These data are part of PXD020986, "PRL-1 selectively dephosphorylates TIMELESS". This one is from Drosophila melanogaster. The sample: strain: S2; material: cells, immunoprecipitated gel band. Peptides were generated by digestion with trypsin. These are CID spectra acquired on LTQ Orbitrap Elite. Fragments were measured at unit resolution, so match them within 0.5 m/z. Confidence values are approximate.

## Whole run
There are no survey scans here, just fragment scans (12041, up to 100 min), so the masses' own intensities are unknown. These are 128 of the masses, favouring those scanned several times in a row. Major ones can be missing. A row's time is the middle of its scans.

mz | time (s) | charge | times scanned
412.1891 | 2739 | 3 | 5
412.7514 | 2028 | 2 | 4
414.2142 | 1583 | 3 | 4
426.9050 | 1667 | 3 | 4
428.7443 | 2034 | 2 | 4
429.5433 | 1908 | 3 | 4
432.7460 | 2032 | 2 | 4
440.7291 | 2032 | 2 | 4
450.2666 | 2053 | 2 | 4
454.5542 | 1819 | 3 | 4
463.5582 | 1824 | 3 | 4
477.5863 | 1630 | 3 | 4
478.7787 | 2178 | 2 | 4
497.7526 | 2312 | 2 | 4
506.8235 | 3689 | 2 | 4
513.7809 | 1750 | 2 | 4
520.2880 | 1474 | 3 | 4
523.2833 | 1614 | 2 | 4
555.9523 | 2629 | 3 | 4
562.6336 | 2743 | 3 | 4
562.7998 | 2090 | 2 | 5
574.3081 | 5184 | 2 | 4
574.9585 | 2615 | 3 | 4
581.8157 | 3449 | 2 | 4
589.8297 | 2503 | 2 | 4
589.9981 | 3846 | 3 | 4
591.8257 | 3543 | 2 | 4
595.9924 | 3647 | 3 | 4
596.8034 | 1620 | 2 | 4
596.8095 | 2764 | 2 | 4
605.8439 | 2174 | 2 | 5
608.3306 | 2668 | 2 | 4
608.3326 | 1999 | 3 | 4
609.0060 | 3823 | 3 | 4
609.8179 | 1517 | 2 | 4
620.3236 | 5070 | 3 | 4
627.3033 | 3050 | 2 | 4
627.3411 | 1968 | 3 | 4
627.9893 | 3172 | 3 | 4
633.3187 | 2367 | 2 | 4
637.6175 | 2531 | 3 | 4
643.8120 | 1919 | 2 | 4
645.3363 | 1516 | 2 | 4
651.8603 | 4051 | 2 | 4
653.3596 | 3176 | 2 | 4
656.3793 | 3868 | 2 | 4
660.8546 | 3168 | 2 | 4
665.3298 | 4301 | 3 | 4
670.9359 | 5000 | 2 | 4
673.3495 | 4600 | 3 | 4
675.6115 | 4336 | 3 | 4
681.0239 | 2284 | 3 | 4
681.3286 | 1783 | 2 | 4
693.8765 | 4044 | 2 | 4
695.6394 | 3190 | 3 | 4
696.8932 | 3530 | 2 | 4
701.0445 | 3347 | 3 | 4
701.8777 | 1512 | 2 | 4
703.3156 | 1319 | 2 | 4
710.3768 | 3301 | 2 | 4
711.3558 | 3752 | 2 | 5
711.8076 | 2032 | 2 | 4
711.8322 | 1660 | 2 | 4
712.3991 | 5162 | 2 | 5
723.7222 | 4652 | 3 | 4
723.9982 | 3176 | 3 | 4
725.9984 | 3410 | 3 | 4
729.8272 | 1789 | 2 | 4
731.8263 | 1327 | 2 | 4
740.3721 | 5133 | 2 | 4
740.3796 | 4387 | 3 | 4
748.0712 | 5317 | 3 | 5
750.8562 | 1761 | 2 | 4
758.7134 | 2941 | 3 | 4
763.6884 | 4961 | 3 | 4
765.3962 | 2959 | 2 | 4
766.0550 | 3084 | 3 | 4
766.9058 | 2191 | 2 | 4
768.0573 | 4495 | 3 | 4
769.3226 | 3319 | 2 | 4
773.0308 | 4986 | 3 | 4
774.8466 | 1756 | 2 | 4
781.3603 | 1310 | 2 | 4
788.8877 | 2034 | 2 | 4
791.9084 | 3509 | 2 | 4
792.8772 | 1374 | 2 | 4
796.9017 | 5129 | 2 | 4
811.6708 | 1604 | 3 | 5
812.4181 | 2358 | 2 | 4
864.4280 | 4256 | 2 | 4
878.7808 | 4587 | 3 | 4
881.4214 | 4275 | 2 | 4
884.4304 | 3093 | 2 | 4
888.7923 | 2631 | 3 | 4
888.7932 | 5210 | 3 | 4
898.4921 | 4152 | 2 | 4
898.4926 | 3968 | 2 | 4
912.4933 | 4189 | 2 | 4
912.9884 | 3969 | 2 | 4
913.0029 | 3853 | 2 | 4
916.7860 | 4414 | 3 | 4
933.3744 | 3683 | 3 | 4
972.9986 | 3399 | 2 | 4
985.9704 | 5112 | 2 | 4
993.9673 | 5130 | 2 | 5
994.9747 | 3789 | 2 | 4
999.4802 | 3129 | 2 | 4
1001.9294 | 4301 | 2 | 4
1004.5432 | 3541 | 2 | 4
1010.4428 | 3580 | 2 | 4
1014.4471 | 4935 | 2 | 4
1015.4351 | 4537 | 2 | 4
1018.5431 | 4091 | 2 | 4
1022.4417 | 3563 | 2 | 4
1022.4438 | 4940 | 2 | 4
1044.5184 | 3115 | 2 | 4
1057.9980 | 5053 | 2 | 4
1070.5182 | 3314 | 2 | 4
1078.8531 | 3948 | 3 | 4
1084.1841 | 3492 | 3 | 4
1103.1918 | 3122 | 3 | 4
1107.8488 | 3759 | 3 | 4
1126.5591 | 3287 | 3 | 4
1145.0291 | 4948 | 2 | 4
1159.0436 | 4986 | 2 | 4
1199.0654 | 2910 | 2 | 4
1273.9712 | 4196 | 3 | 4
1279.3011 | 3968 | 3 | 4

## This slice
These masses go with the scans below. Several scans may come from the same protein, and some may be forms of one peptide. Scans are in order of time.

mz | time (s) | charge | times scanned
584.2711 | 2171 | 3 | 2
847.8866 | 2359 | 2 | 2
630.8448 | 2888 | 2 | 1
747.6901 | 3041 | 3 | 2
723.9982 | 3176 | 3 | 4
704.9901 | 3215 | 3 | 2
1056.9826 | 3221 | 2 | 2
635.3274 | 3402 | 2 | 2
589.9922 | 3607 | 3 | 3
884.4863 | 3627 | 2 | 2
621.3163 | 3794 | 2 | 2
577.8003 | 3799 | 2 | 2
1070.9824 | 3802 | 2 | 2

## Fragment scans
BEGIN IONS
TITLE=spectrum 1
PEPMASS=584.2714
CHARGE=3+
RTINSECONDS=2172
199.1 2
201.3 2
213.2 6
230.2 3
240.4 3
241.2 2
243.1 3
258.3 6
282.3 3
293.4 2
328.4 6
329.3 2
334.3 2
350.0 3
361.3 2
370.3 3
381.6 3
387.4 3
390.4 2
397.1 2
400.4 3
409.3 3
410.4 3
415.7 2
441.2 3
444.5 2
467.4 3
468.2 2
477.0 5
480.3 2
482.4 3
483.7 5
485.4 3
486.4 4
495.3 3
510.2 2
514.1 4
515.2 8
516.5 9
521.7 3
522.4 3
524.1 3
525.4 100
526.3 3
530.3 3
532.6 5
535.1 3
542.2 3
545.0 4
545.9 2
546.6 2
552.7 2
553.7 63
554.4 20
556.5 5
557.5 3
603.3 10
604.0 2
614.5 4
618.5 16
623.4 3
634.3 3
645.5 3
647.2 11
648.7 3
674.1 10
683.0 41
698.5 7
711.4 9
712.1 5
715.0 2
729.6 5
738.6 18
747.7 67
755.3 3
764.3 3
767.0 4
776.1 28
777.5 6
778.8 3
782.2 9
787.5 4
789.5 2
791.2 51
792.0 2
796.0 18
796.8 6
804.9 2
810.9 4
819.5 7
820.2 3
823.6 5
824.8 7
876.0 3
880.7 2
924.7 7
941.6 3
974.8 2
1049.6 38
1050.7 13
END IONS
Interpreted peaks: 525.4 y8++ | 747.7 y12++ | 791.2 y13++ | 683.0 y11++ | 1049.6 y8 | 738.6 y12-H2O++ | 618.5 y10++ | 1050.7 y8 isotope | 674.1 y11-H2O++ | 603.3 b5 | 782.2 y13-H2O++ | 516.5 b4 or y8-H2O++ | 258.3 b2 | 823.6 y6 | 485.4 y3 | 387.4 b3
Likeliest peptide: (+57.02)-LSEESVPENSHYFR (uncertain); else LSE(+57.02)ESVPENSHYFR (outside chance)
The doubt is over which residue is modified.
Source protein: Uncharacterized protein, isoform C (Dmel\CG30122, E1JGL8), if the peptide is right

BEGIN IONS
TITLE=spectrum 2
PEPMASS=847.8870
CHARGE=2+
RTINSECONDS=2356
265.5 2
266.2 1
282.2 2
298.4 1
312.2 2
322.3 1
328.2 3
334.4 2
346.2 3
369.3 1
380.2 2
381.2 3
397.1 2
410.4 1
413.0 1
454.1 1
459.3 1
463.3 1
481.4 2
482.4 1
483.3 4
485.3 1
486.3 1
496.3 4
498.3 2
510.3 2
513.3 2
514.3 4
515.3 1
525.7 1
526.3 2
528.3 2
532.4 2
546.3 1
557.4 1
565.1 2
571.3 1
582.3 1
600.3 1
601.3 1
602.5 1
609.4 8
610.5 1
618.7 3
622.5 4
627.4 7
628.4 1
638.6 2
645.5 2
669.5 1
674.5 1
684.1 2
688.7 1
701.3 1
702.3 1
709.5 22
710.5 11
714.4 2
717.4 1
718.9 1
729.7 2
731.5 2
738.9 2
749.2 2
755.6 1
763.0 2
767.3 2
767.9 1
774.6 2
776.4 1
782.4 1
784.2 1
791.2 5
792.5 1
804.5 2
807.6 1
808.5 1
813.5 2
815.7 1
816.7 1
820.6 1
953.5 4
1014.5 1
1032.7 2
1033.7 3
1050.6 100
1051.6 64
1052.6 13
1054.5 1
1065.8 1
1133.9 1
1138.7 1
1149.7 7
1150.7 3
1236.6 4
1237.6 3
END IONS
Interpreted peaks: 1050.6 y8 | 1051.6 y8 isotope | 709.5 y5 | 710.5 y5 isotope | 1149.7 y9 | 627.4 b6-H2O | 622.5 y4 | 953.5 y7 | 1236.6 y10 | 1150.7 y9 isotope | 1237.6 y10 isotope | 1033.7 y8-NH3 | 628.4 b6-H2O isotope
Likeliest peptide: LSEESVPEN(+0.98)SHYFR (probable)
Source protein: Uncharacterized protein, isoform C (Dmel\CG30122, E1JGL8)

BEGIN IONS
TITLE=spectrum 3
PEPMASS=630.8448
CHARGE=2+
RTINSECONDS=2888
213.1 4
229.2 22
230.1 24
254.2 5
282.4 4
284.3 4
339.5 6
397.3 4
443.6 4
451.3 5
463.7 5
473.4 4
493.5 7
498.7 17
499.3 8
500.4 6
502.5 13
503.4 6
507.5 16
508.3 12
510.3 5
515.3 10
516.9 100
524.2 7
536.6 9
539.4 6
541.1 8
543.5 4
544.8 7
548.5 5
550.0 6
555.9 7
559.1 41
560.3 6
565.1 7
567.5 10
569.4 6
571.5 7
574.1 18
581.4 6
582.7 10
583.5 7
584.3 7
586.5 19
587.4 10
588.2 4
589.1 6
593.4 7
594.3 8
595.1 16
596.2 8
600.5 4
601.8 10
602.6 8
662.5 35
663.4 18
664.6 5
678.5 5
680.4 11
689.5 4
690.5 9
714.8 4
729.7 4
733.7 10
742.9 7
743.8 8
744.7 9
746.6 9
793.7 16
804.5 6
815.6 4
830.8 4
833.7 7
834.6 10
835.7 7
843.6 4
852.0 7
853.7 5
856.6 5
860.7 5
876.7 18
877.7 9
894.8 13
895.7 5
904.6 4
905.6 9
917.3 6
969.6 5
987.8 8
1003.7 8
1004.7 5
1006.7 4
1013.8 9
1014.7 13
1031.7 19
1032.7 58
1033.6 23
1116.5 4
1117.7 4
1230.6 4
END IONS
Interpreted peaks: 516.9 y10++ or b10++ | 1032.7 y10 | 1033.6 y10 isotope | 229.2 b2 or y2 | 586.5 y6 | 1014.7 y10-H2O or b10-H2O | 834.6 y8 | 515.3 y5 | 835.7 y8 isotope | 569.4 y6-NH3 | 510.3 b5-H2O | 815.6 b8-H2O | 904.6 b9
Likeliest peptide: IDPTTFASAKPL (secure)
Source protein: Uncharacterized protein, isoform C (Dmel\CG30122, E1JGL8)

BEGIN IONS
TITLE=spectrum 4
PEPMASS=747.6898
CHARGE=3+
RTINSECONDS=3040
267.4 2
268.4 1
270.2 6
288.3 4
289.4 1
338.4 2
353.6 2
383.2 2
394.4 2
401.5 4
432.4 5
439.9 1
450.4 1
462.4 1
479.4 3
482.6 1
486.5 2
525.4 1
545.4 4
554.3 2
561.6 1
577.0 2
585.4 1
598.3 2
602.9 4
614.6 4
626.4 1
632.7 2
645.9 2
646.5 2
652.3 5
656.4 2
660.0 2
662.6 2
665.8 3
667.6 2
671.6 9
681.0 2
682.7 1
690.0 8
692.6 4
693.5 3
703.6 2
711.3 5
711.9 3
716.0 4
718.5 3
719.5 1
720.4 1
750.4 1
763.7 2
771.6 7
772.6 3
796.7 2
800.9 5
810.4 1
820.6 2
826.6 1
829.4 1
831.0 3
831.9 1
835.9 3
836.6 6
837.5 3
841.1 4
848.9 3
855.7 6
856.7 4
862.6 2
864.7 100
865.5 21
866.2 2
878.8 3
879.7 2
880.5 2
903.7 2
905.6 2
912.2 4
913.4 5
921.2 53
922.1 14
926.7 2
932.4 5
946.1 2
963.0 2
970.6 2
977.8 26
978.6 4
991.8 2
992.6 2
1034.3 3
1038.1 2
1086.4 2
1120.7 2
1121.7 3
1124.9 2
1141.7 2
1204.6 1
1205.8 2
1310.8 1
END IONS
Interpreted peaks: 864.7 y15++ | 921.2 y16++ | 977.8 y17++ | 671.6 y11++ | 270.2 b3-H2O | 913.4 y7 | 602.9 y10++ | 401.5 b4 | 288.3 b3 | 835.9 y14++ | 1034.3 y18++
Likeliest peptide: SSLLLGEAEHSFGYC(+57.02)ETGRK (secure)
Source protein: Uncharacterized protein, isoform C (Dmel\CG30122, E1JGL8)

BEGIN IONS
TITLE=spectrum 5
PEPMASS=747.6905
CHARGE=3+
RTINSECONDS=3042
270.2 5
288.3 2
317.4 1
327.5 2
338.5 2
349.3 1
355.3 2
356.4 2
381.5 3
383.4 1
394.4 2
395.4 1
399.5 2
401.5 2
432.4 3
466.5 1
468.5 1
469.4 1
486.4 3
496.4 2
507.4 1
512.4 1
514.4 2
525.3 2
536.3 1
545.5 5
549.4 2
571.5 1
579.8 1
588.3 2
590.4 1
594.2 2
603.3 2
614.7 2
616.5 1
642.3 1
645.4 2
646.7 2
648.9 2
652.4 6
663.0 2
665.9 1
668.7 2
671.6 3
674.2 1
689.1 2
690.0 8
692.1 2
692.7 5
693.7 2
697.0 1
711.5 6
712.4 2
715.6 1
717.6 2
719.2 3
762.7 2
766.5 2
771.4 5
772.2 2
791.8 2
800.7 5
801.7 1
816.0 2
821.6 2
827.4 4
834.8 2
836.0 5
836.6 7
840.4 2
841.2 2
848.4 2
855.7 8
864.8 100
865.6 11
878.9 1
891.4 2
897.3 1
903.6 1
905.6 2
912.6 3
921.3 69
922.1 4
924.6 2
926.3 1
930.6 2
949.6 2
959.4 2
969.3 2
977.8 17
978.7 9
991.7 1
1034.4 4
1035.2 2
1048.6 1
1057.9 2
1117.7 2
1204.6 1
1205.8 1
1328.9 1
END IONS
Same precursor as scan 4 and at about the same time. Shared peaks include that scan's y11++, y14++, y15++, y16++ and y17++.
Interpreted peaks: 864.8 y15++ | 921.3 y16++ | 977.8 y17++ | 690.0 y18+++ | 836.0 y14++ | 270.2 b3-H2O | 671.6 y11++ | 496.4 b5-H2O | 514.4 b5
Likeliest peptide: SSLLLGEAEHSFGYC(+57.02)ETGRK (secure)
Source protein: Uncharacterized protein, isoform C (Dmel\CG30122, E1JGL8)

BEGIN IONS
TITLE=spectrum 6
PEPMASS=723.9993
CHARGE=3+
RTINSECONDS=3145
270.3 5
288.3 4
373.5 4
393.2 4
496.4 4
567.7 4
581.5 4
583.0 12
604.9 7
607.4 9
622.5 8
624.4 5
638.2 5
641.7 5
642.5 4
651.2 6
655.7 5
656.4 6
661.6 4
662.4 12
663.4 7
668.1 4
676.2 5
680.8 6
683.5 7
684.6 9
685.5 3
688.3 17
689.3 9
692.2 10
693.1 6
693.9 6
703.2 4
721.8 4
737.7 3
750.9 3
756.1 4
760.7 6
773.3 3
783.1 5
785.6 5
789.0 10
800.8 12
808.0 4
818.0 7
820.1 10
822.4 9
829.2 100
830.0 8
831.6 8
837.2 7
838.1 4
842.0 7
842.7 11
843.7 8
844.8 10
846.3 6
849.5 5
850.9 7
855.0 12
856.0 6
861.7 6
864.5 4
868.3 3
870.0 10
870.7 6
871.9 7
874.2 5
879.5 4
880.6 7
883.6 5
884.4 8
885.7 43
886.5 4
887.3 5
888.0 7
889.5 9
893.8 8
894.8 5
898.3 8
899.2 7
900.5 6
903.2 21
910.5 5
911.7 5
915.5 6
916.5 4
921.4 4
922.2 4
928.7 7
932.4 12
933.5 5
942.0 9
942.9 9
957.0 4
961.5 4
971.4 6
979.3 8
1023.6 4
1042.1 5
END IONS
Interpreted peaks: 829.2 y14++ | 885.7 y15++ | 855.0 b15++ | 820.1 y14-H2O++ | 684.6 b13-H2O++ | 942.0 y16++
Likeliest peptide: SSLLLGEAEH(+57.02)SFGYC(+57.02)ETGR (outside chance); else SSLLLGEAE(+57.02)HSFGYC(+57.02)ETGR (outside chance); else SSLLLGE(+57.02)AEHSFGYC(+57.02)ETGR (outside chance)
The doubt is over which residue is modified.
Source protein: Uncharacterized protein, isoform C (Dmel\CG30122, E1JGL8), if the peptide is right

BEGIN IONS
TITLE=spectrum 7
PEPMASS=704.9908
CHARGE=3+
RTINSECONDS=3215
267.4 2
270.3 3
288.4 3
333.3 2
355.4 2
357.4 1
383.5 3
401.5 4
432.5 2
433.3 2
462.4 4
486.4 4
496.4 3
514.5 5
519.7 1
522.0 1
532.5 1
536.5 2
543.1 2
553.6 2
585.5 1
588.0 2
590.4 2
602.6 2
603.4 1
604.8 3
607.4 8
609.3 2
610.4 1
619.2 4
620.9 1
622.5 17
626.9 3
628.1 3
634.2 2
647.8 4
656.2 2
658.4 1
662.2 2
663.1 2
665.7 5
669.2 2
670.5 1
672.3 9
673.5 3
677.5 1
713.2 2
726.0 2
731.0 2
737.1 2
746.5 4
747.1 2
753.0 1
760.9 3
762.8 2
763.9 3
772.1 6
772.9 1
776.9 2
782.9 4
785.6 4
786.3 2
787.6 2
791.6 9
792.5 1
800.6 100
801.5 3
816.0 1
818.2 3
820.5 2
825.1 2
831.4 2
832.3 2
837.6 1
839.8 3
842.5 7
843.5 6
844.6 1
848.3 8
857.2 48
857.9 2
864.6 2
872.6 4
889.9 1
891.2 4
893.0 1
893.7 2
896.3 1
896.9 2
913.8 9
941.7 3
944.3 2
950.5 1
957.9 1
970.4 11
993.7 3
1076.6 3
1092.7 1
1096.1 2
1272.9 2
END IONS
Relative to scan 4, this peptide measures about 128.10 Da lighter. The peaks in common include scan 4's b3 and b4. Shifted by that mass, divided by the ion's charge: scan 4's y7 to 785.6 (y6 here), y11++ to 607.4 (y10++ here), y14++ to 772.1 (y13++ here), y15++ to 800.6 (y14++ here), y16++ to 857.2 (y15++ here).
Interpreted peaks: 800.6 y14++ | 857.2 y15++ | 622.5 y5 | 672.3 y11++ | 791.6 y14-H2O++ | 913.8 y16++ | 848.3 y15-H2O++ | 607.4 y10++ | 842.5 y7 | 772.1 y13++ | 514.5 b5 | 746.5 b14++ | 401.5 b4 | 891.2 b16++ | 462.4 y4 | 785.6 y6 | 496.4 b5-H2O | 1076.6 y9 | 941.7 b17++ | 288.4 b3 | 270.3 b3-H2O
Likeliest peptide: SSLLLGEAEHSFGYC(+57.02)ETGR (secure)
Source protein: Uncharacterized protein, isoform C (Dmel\CG30122, E1JGL8)

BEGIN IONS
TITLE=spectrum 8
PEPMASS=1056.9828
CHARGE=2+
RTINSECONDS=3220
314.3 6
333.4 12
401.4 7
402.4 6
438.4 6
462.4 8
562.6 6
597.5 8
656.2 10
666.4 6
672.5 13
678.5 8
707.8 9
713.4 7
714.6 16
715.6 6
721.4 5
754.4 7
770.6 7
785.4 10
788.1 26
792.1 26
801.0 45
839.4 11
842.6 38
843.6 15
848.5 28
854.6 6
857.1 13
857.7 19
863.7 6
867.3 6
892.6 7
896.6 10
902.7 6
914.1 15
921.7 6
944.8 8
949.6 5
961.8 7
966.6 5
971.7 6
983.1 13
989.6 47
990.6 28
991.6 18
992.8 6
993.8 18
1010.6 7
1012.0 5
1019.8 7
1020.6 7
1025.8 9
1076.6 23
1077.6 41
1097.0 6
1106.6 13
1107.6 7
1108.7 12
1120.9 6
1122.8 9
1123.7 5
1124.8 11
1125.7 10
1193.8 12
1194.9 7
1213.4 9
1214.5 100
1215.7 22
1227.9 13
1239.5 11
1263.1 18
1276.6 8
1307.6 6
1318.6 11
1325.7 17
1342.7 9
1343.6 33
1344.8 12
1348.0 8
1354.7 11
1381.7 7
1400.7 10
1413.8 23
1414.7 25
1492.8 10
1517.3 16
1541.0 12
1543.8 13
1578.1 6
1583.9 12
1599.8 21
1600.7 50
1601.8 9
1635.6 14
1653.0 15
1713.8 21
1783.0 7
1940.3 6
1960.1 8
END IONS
Same neutral mass as scan 7, at another charge and at about the same time. Recurring here: that scan's b4, y4, y6, y7, y9 and y15++.
Interpreted peaks: 989.6 y8 | 842.6 y7 | 990.6 y8 isotope | 1414.7 y12 isotope | 1413.8 y12 | 1076.6 y9 | 1599.8 y14 | 1325.7 y11-NH3 | 843.6 y7 isotope | 672.5 a7 | 1106.6 b11-H2O | 857.1 y15++ | 333.4 y3 | 1124.8 b11 | 785.4 y6 | 1342.7 y11 | 462.4 y4 | 1107.6 b11-H2O isotope | 401.4 b4 | 971.7 y8-H2O
Likeliest peptide: SSLLLGEAEHSFGYC(+57.02)ETGR (secure)
Source protein: Uncharacterized protein, isoform C (Dmel\CG30122, E1JGL8)

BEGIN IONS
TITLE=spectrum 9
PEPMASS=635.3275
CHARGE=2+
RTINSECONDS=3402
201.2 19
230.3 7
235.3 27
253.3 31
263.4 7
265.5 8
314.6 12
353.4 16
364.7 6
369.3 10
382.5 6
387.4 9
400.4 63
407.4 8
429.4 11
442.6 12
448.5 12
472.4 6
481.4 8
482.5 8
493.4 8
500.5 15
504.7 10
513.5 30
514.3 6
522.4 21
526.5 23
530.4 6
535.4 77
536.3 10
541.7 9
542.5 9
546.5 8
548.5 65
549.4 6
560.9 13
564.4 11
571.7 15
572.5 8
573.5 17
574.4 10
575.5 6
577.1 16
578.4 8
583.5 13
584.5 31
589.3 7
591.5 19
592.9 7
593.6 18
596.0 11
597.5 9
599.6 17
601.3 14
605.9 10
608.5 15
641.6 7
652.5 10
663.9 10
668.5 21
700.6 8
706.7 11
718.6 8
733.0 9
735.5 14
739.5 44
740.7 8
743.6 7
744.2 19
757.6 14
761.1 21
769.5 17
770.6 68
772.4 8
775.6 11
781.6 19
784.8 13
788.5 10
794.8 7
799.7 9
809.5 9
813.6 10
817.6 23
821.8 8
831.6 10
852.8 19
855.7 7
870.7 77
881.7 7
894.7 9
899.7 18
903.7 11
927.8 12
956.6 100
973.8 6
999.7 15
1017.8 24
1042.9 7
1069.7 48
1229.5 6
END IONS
Interpreted peaks: 956.6 y9 | 535.4 y10++ | 870.7 b9 | 770.6 y7 | 400.4 y3 | 1069.7 y10 | 739.5 b8-H2O | 253.3 y2 | 584.5 y5 | 513.5 y4 | 235.3 y2-H2O | 1017.8 b10 | 668.5 b7-H2O | 201.2 b2 | 899.7 y8 | 353.4 b4-H2O | 999.7 b10-H2O | 500.5 b5 | 757.6 b8 | 482.5 b5-H2O | 740.7 b8-H2O isotope | 881.7 y8-H2O | 641.6 y6 | 514.3 y4 isotope | 472.4 a5 | 382.5 y3-H2O
Likeliest peptide: SILGEEGALFPH (secure)
Source protein: Uncharacterized protein, isoform C (Dmel\CG30122, E1JGL8)

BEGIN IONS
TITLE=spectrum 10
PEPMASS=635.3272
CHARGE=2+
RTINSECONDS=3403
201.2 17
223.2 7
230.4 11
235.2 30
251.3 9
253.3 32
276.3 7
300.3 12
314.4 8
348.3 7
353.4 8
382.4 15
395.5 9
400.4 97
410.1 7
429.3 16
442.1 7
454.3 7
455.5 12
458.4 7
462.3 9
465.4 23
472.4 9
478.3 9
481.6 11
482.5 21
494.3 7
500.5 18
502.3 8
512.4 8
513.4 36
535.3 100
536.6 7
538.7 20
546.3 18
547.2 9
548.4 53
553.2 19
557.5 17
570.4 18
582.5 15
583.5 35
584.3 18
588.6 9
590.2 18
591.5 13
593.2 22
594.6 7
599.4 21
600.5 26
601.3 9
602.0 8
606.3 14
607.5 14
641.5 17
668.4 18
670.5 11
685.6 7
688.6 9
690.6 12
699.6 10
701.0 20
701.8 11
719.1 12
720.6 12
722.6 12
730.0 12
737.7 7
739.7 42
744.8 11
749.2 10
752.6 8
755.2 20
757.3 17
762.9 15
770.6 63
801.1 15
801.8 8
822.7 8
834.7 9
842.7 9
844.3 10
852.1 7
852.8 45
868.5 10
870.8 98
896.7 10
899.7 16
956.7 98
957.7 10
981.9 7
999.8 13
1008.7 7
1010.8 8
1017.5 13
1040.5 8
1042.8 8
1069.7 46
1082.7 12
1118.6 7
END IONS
The same precursor as scan 9 and at about the same time. Shared peaks include that scan's y3, y4, y6, y7, y8, y9, y10 and y10++.
Interpreted peaks: 535.3 y10++ | 956.7 y9 | 400.4 y3 | 770.6 y7 | 1069.7 y10 | 513.4 y4 | 253.3 y2 | 235.2 y2-H2O | 482.5 b5-H2O | 500.5 b5 | 668.4 b7-H2O | 201.2 b2 | 641.5 y6 | 899.7 y8 | 999.8 b10-H2O | 957.7 y9 isotope | 472.4 a5 | 353.4 b4-H2O | 314.4 b3
Likeliest peptide: SILGEEGALFPH (secure)
Source protein: Uncharacterized protein, isoform C (Dmel\CG30122, E1JGL8)

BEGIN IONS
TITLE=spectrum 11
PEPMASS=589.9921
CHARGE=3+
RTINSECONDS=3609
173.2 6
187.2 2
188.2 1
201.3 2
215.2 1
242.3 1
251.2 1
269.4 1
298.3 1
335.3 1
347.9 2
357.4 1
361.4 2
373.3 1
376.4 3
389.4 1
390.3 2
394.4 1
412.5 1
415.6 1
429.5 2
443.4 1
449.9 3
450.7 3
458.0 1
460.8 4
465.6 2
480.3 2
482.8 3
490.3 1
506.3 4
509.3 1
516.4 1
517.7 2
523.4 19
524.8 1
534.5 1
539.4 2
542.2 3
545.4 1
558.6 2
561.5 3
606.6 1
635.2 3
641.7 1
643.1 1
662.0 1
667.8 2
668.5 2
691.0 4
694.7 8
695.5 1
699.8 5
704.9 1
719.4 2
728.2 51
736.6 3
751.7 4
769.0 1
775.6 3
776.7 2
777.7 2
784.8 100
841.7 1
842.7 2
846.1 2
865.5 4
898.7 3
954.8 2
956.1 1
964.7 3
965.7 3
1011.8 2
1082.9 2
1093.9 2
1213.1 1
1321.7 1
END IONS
Relative to scan 9, the neutral mass is about 498.31 Da heavier. Shared peaks include scan 9's b2. Shifted by that mass, divided by the ion's charge: scan 9's y3 to 898.7 (y7 here), y10++ to 784.8 (y14++ here).
Interpreted peaks: 784.8 y14++ | 728.2 y13++ | 523.4 y14+++ | 173.2 a2 | 506.3 y8++ | 449.9 y7++ | 775.6 y14-H2O++ | 376.4 y6++ | 898.7 y7 | 542.2 y9++ | 635.2 y11++ | 201.3 b2
Likeliest peptide: SILGEEGALFPH(+57.02)IVTK (uncertain); else SILGE(+57.02)EGALFPHIVTK (outside chance)
The doubt is over which residue is modified.
Source protein: Uncharacterized protein, isoform C (Dmel\CG30122, E1JGL8), if the peptide is right

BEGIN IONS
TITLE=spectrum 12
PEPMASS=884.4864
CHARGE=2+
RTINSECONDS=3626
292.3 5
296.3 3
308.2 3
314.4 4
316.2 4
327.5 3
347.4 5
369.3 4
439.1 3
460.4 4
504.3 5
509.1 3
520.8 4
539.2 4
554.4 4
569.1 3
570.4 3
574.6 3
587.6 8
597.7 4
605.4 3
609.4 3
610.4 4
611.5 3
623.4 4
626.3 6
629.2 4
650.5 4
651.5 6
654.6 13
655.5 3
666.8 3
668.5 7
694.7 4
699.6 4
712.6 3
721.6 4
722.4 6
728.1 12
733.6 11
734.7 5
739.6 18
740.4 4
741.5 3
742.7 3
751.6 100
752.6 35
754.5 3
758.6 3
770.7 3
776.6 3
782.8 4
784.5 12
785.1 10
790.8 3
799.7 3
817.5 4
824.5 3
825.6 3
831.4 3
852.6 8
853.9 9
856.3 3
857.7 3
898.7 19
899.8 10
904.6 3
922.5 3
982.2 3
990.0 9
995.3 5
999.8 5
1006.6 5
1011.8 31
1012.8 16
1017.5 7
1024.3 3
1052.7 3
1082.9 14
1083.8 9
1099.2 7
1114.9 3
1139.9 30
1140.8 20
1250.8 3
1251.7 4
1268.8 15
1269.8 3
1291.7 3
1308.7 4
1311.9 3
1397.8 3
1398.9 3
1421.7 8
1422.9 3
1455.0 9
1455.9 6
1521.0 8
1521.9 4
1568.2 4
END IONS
Relative to scan 9, the neutral mass is about 498.32 Da heavier. Moved by the same mass: scan 9's y2 to 751.6 (y6 here), y3 to 898.7 (y7 here), y4 to 1011.8 (y8 here), y5 to 1082.9 (y9 here), y6 to 1139.9 (y10 here).
Interpreted peaks: 751.6 y6 | 752.6 y6 isotope | 1011.8 y8 | 1139.9 y10 | 1140.8 y10 isotope | 898.7 y7 | 739.6 b8-H2O | 1012.8 y8 isotope | 1268.8 y11 | 1082.9 y9 | 654.6 y5 | 784.5 y14++ | 728.1 y13++ | 733.6 y6-H2O | 899.8 y7 isotope | 1455.0 y13 | 1083.8 y9 isotope | 1421.7 b13 | 852.6 b9-H2O | 1521.0 b14 | 668.5 b7-H2O | 1455.9 y13 isotope | 999.8 b10-H2O | 347.4 y3 | 1308.7 b12 | 460.4 y4 | 1521.9 b14 isotope | 314.4 b3 | 1250.8 y11-H2O | 296.3 b3-H2O | 1269.8 y11 isotope | 1114.9 b11 | 655.5 y5 isotope | 1422.9 b13 isotope | 1397.8 y12
Likeliest peptide: SILGEEGALFPH(+57.02)IVTK (favoured)
Source protein: Uncharacterized protein, isoform C (Dmel\CG30122, E1JGL8), if the peptide is right

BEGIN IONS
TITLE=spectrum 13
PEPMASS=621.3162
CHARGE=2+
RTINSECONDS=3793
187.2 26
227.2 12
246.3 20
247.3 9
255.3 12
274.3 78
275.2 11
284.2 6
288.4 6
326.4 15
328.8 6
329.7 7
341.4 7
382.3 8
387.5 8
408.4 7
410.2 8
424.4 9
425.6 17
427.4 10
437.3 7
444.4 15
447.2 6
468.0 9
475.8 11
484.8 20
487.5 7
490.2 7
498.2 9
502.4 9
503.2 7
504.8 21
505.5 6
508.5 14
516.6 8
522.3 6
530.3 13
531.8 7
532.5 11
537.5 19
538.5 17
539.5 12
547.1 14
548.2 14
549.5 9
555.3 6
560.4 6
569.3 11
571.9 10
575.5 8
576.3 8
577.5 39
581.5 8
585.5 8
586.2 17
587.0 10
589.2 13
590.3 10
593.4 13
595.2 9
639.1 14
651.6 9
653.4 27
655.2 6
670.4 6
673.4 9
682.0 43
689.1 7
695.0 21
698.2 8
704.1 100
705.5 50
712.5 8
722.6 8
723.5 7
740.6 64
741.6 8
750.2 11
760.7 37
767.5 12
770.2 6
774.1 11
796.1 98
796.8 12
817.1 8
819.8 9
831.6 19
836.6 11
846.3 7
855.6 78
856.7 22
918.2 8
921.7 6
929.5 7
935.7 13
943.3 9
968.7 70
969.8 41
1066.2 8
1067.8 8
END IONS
Interpreted peaks: 855.6 y7 | 274.3 b2 | 968.7 y8 | 740.6 y6 | 969.8 y8 isotope | 653.4 y5 | 856.7 y7 isotope | 246.3 a2 | 538.5 y4 | 425.6 y3 | 502.4 b4 | 387.5 b3 | 741.6 y6 isotope | 1067.8 b9 | 722.6 y6-H2O | 408.4 y3-NH3 | 288.4 y2
Likeliest peptide: SWLDSDLHLR (secure)
Source protein: Uncharacterized protein, isoform C (Dmel\CG30122, E1JGL8)

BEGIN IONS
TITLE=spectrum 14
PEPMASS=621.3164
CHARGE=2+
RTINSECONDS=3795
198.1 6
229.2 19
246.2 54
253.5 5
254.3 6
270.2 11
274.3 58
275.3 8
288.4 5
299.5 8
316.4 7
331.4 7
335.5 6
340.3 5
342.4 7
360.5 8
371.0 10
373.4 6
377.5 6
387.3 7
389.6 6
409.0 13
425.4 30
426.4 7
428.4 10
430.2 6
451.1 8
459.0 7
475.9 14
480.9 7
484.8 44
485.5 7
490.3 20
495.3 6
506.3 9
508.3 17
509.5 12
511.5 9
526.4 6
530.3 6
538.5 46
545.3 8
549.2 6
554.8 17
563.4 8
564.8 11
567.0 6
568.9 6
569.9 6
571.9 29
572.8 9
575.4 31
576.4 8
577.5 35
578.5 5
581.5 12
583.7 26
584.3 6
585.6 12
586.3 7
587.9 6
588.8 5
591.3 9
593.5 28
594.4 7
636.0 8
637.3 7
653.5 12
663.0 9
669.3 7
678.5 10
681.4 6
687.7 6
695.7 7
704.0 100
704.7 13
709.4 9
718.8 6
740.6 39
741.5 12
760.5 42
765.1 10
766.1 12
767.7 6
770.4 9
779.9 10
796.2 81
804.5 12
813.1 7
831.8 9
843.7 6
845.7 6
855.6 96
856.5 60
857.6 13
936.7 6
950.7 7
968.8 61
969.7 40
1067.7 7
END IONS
The same precursor as scan 13 and at about the same time. Recurring here: that scan's b9, y2, y3, y4, y5, y6, y7 and y8.
Interpreted peaks: 855.6 y7 | 968.8 y8 | 856.5 y7 isotope | 274.3 b2 | 246.2 a2 | 538.5 y4 | 484.8 y8++ | 969.7 y8 isotope | 740.6 y6 | 425.4 y3 | 741.5 y6 isotope | 653.5 y5 | 428.4 y7++ | 371.0 y6++ | 1067.7 b9 | 426.4 y3 isotope | 950.7 y8-H2O | 387.3 b3 | 288.4 y2
Likeliest peptide: SWLDSDLHLR (secure)
Source protein: Uncharacterized protein, isoform C (Dmel\CG30122, E1JGL8)

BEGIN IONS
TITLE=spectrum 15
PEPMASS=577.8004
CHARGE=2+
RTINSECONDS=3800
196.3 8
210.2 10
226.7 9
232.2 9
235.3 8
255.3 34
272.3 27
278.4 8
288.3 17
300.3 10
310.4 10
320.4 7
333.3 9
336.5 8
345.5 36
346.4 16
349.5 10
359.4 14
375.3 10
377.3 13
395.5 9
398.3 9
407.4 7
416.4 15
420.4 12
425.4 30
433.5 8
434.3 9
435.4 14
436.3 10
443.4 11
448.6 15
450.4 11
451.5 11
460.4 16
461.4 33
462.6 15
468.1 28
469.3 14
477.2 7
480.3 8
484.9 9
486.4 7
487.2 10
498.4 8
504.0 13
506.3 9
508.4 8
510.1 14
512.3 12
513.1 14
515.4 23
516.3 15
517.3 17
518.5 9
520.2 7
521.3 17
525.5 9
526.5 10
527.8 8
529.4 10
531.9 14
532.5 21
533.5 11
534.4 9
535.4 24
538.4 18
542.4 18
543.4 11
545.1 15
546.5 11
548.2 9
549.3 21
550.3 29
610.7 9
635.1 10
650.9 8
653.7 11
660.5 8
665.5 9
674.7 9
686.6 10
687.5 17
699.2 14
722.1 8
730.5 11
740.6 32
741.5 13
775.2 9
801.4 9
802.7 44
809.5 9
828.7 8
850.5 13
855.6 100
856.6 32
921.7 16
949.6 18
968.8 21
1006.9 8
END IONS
Against scan 13, this peptide measures about 87.03 Da lighter. The peaks in common include that scan's y2, y3, y4, y5, y6, y7 and y8. Shifted by that mass: scan 13's b3 to 300.3 (b2 here).
Interpreted peaks: 855.6 y7 | 740.6 y6 | 856.6 y7 isotope | 425.4 y3 | 272.3 a2 | 968.8 y8 | 538.4 y4 | 288.3 y2 | 741.5 y6 isotope | 653.7 y5 | 730.5 b6 | 300.3 b2 | 407.4 y3-H2O
Likeliest peptide: WLDSDLHLR (secure)
Source protein: Uncharacterized protein, isoform C (Dmel\CG30122, E1JGL8)

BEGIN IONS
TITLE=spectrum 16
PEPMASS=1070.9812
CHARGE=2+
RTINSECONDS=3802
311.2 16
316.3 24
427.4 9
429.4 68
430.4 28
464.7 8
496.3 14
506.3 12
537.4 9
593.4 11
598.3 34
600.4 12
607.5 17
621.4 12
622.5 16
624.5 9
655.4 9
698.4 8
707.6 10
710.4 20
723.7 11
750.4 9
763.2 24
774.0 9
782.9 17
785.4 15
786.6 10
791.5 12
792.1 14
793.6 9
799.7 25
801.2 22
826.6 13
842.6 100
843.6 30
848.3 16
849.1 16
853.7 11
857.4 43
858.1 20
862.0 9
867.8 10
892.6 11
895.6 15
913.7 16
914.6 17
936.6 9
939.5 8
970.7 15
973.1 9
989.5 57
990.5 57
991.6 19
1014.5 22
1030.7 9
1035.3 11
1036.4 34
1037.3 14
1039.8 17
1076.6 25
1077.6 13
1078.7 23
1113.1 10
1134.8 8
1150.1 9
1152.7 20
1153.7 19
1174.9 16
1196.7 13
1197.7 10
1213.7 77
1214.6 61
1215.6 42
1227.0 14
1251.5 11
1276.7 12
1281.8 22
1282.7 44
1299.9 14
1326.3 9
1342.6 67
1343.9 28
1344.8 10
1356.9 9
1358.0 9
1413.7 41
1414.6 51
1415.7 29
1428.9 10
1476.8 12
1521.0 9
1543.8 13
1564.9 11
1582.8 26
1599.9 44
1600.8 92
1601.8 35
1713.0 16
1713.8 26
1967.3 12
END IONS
Interpreted peaks: 842.6 y7 | 1213.7 y10 | 429.4 b4 | 1342.6 y11 | 1214.6 y10 isotope | 989.5 y8 | 1599.9 y14 | 1413.7 y12 | 843.6 y7 isotope | 1582.8 y14-NH3 | 1076.6 y9 | 799.7 b8 | 316.3 b3 | 1281.8 b12-H2O | 1152.7 b11 | 607.5 y10++ | 622.5 y5 | 1713.0 y15 | 913.7 y16++ | 785.4 y6 | 1299.9 b12 | 1077.6 y9 isotope | 707.6 y12++ | 1358.0 b13 isotope | 1356.9 b13 | 1134.8 b11-H2O
Likeliest peptide: (+27.99)-SSLLLGEAEHSFGYC(+57.02)ETGR (uncertain); else S(+27.99)SLLLGEAEHSFGYC(+57.02)ETGR (outside chance); else SS(+27.99)LLLGEAEHSFGYC(+57.02)ETGR (outside chance)
The doubt is over which residue is modified.
Source protein: Uncharacterized protein, isoform C (Dmel\CG30122, E1JGL8)

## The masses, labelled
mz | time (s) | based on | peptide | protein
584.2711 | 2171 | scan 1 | (+57.02)-LSEESVPENSHYFR (uncertain) | Uncharacterized protein, isoform C (E1JGL8), if the peptide is right
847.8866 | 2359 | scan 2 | LSEESVPEN(+0.98)SHYFR | Uncharacterized protein, isoform C (E1JGL8)
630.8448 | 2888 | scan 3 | IDPTTFASAKPL | Uncharacterized protein, isoform C (E1JGL8)
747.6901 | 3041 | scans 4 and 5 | SSLLLGEAEHSFGYC(+57.02)ETGRK | Uncharacterized protein, isoform C (E1JGL8)
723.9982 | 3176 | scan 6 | SSLLLGEAEH(+57.02)SFGYC(+57.02)ETGR (only a guess) | Uncharacterized protein, isoform C (E1JGL8), if the peptide is right
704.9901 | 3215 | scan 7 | SSLLLGEAEHSFGYC(+57.02)ETGR | Uncharacterized protein, isoform C (E1JGL8)
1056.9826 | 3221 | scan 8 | SSLLLGEAEHSFGYC(+57.02)ETGR | Uncharacterized protein, isoform C (E1JGL8)
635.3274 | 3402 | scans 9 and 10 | SILGEEGALFPH | Uncharacterized protein, isoform C (E1JGL8)
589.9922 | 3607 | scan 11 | SILGEEGALFPH(+57.02)IVTK (uncertain) | Uncharacterized protein, isoform C (E1JGL8), if the peptide is right
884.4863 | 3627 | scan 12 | SILGEEGALFPH(+57.02)IVTK (uncertain) | Uncharacterized protein, isoform C (E1JGL8), if the peptide is right
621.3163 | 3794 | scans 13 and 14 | SWLDSDLHLR | Uncharacterized protein, isoform C (E1JGL8)
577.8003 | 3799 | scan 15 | WLDSDLHLR | Uncharacterized protein, isoform C (E1JGL8)
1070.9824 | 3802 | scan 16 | (+27.99)-SSLLLGEAEHSFGYC(+57.02)ETGR (site uncertain) | Uncharacterized protein, isoform C (E1JGL8)

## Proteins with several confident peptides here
- Scans 2, 3, 4, 5, 7, 8, 9, 10, 13, 14, 15 and 16: 7 peptides of Uncharacterized protein, isoform C (Dmel\CG30122, E1JGL8). These scans cover residues 303-324, 353-366, 383-402 and 452-463 of its 1272 residues. Scans 1, 6, 11 and 12 may belong here too.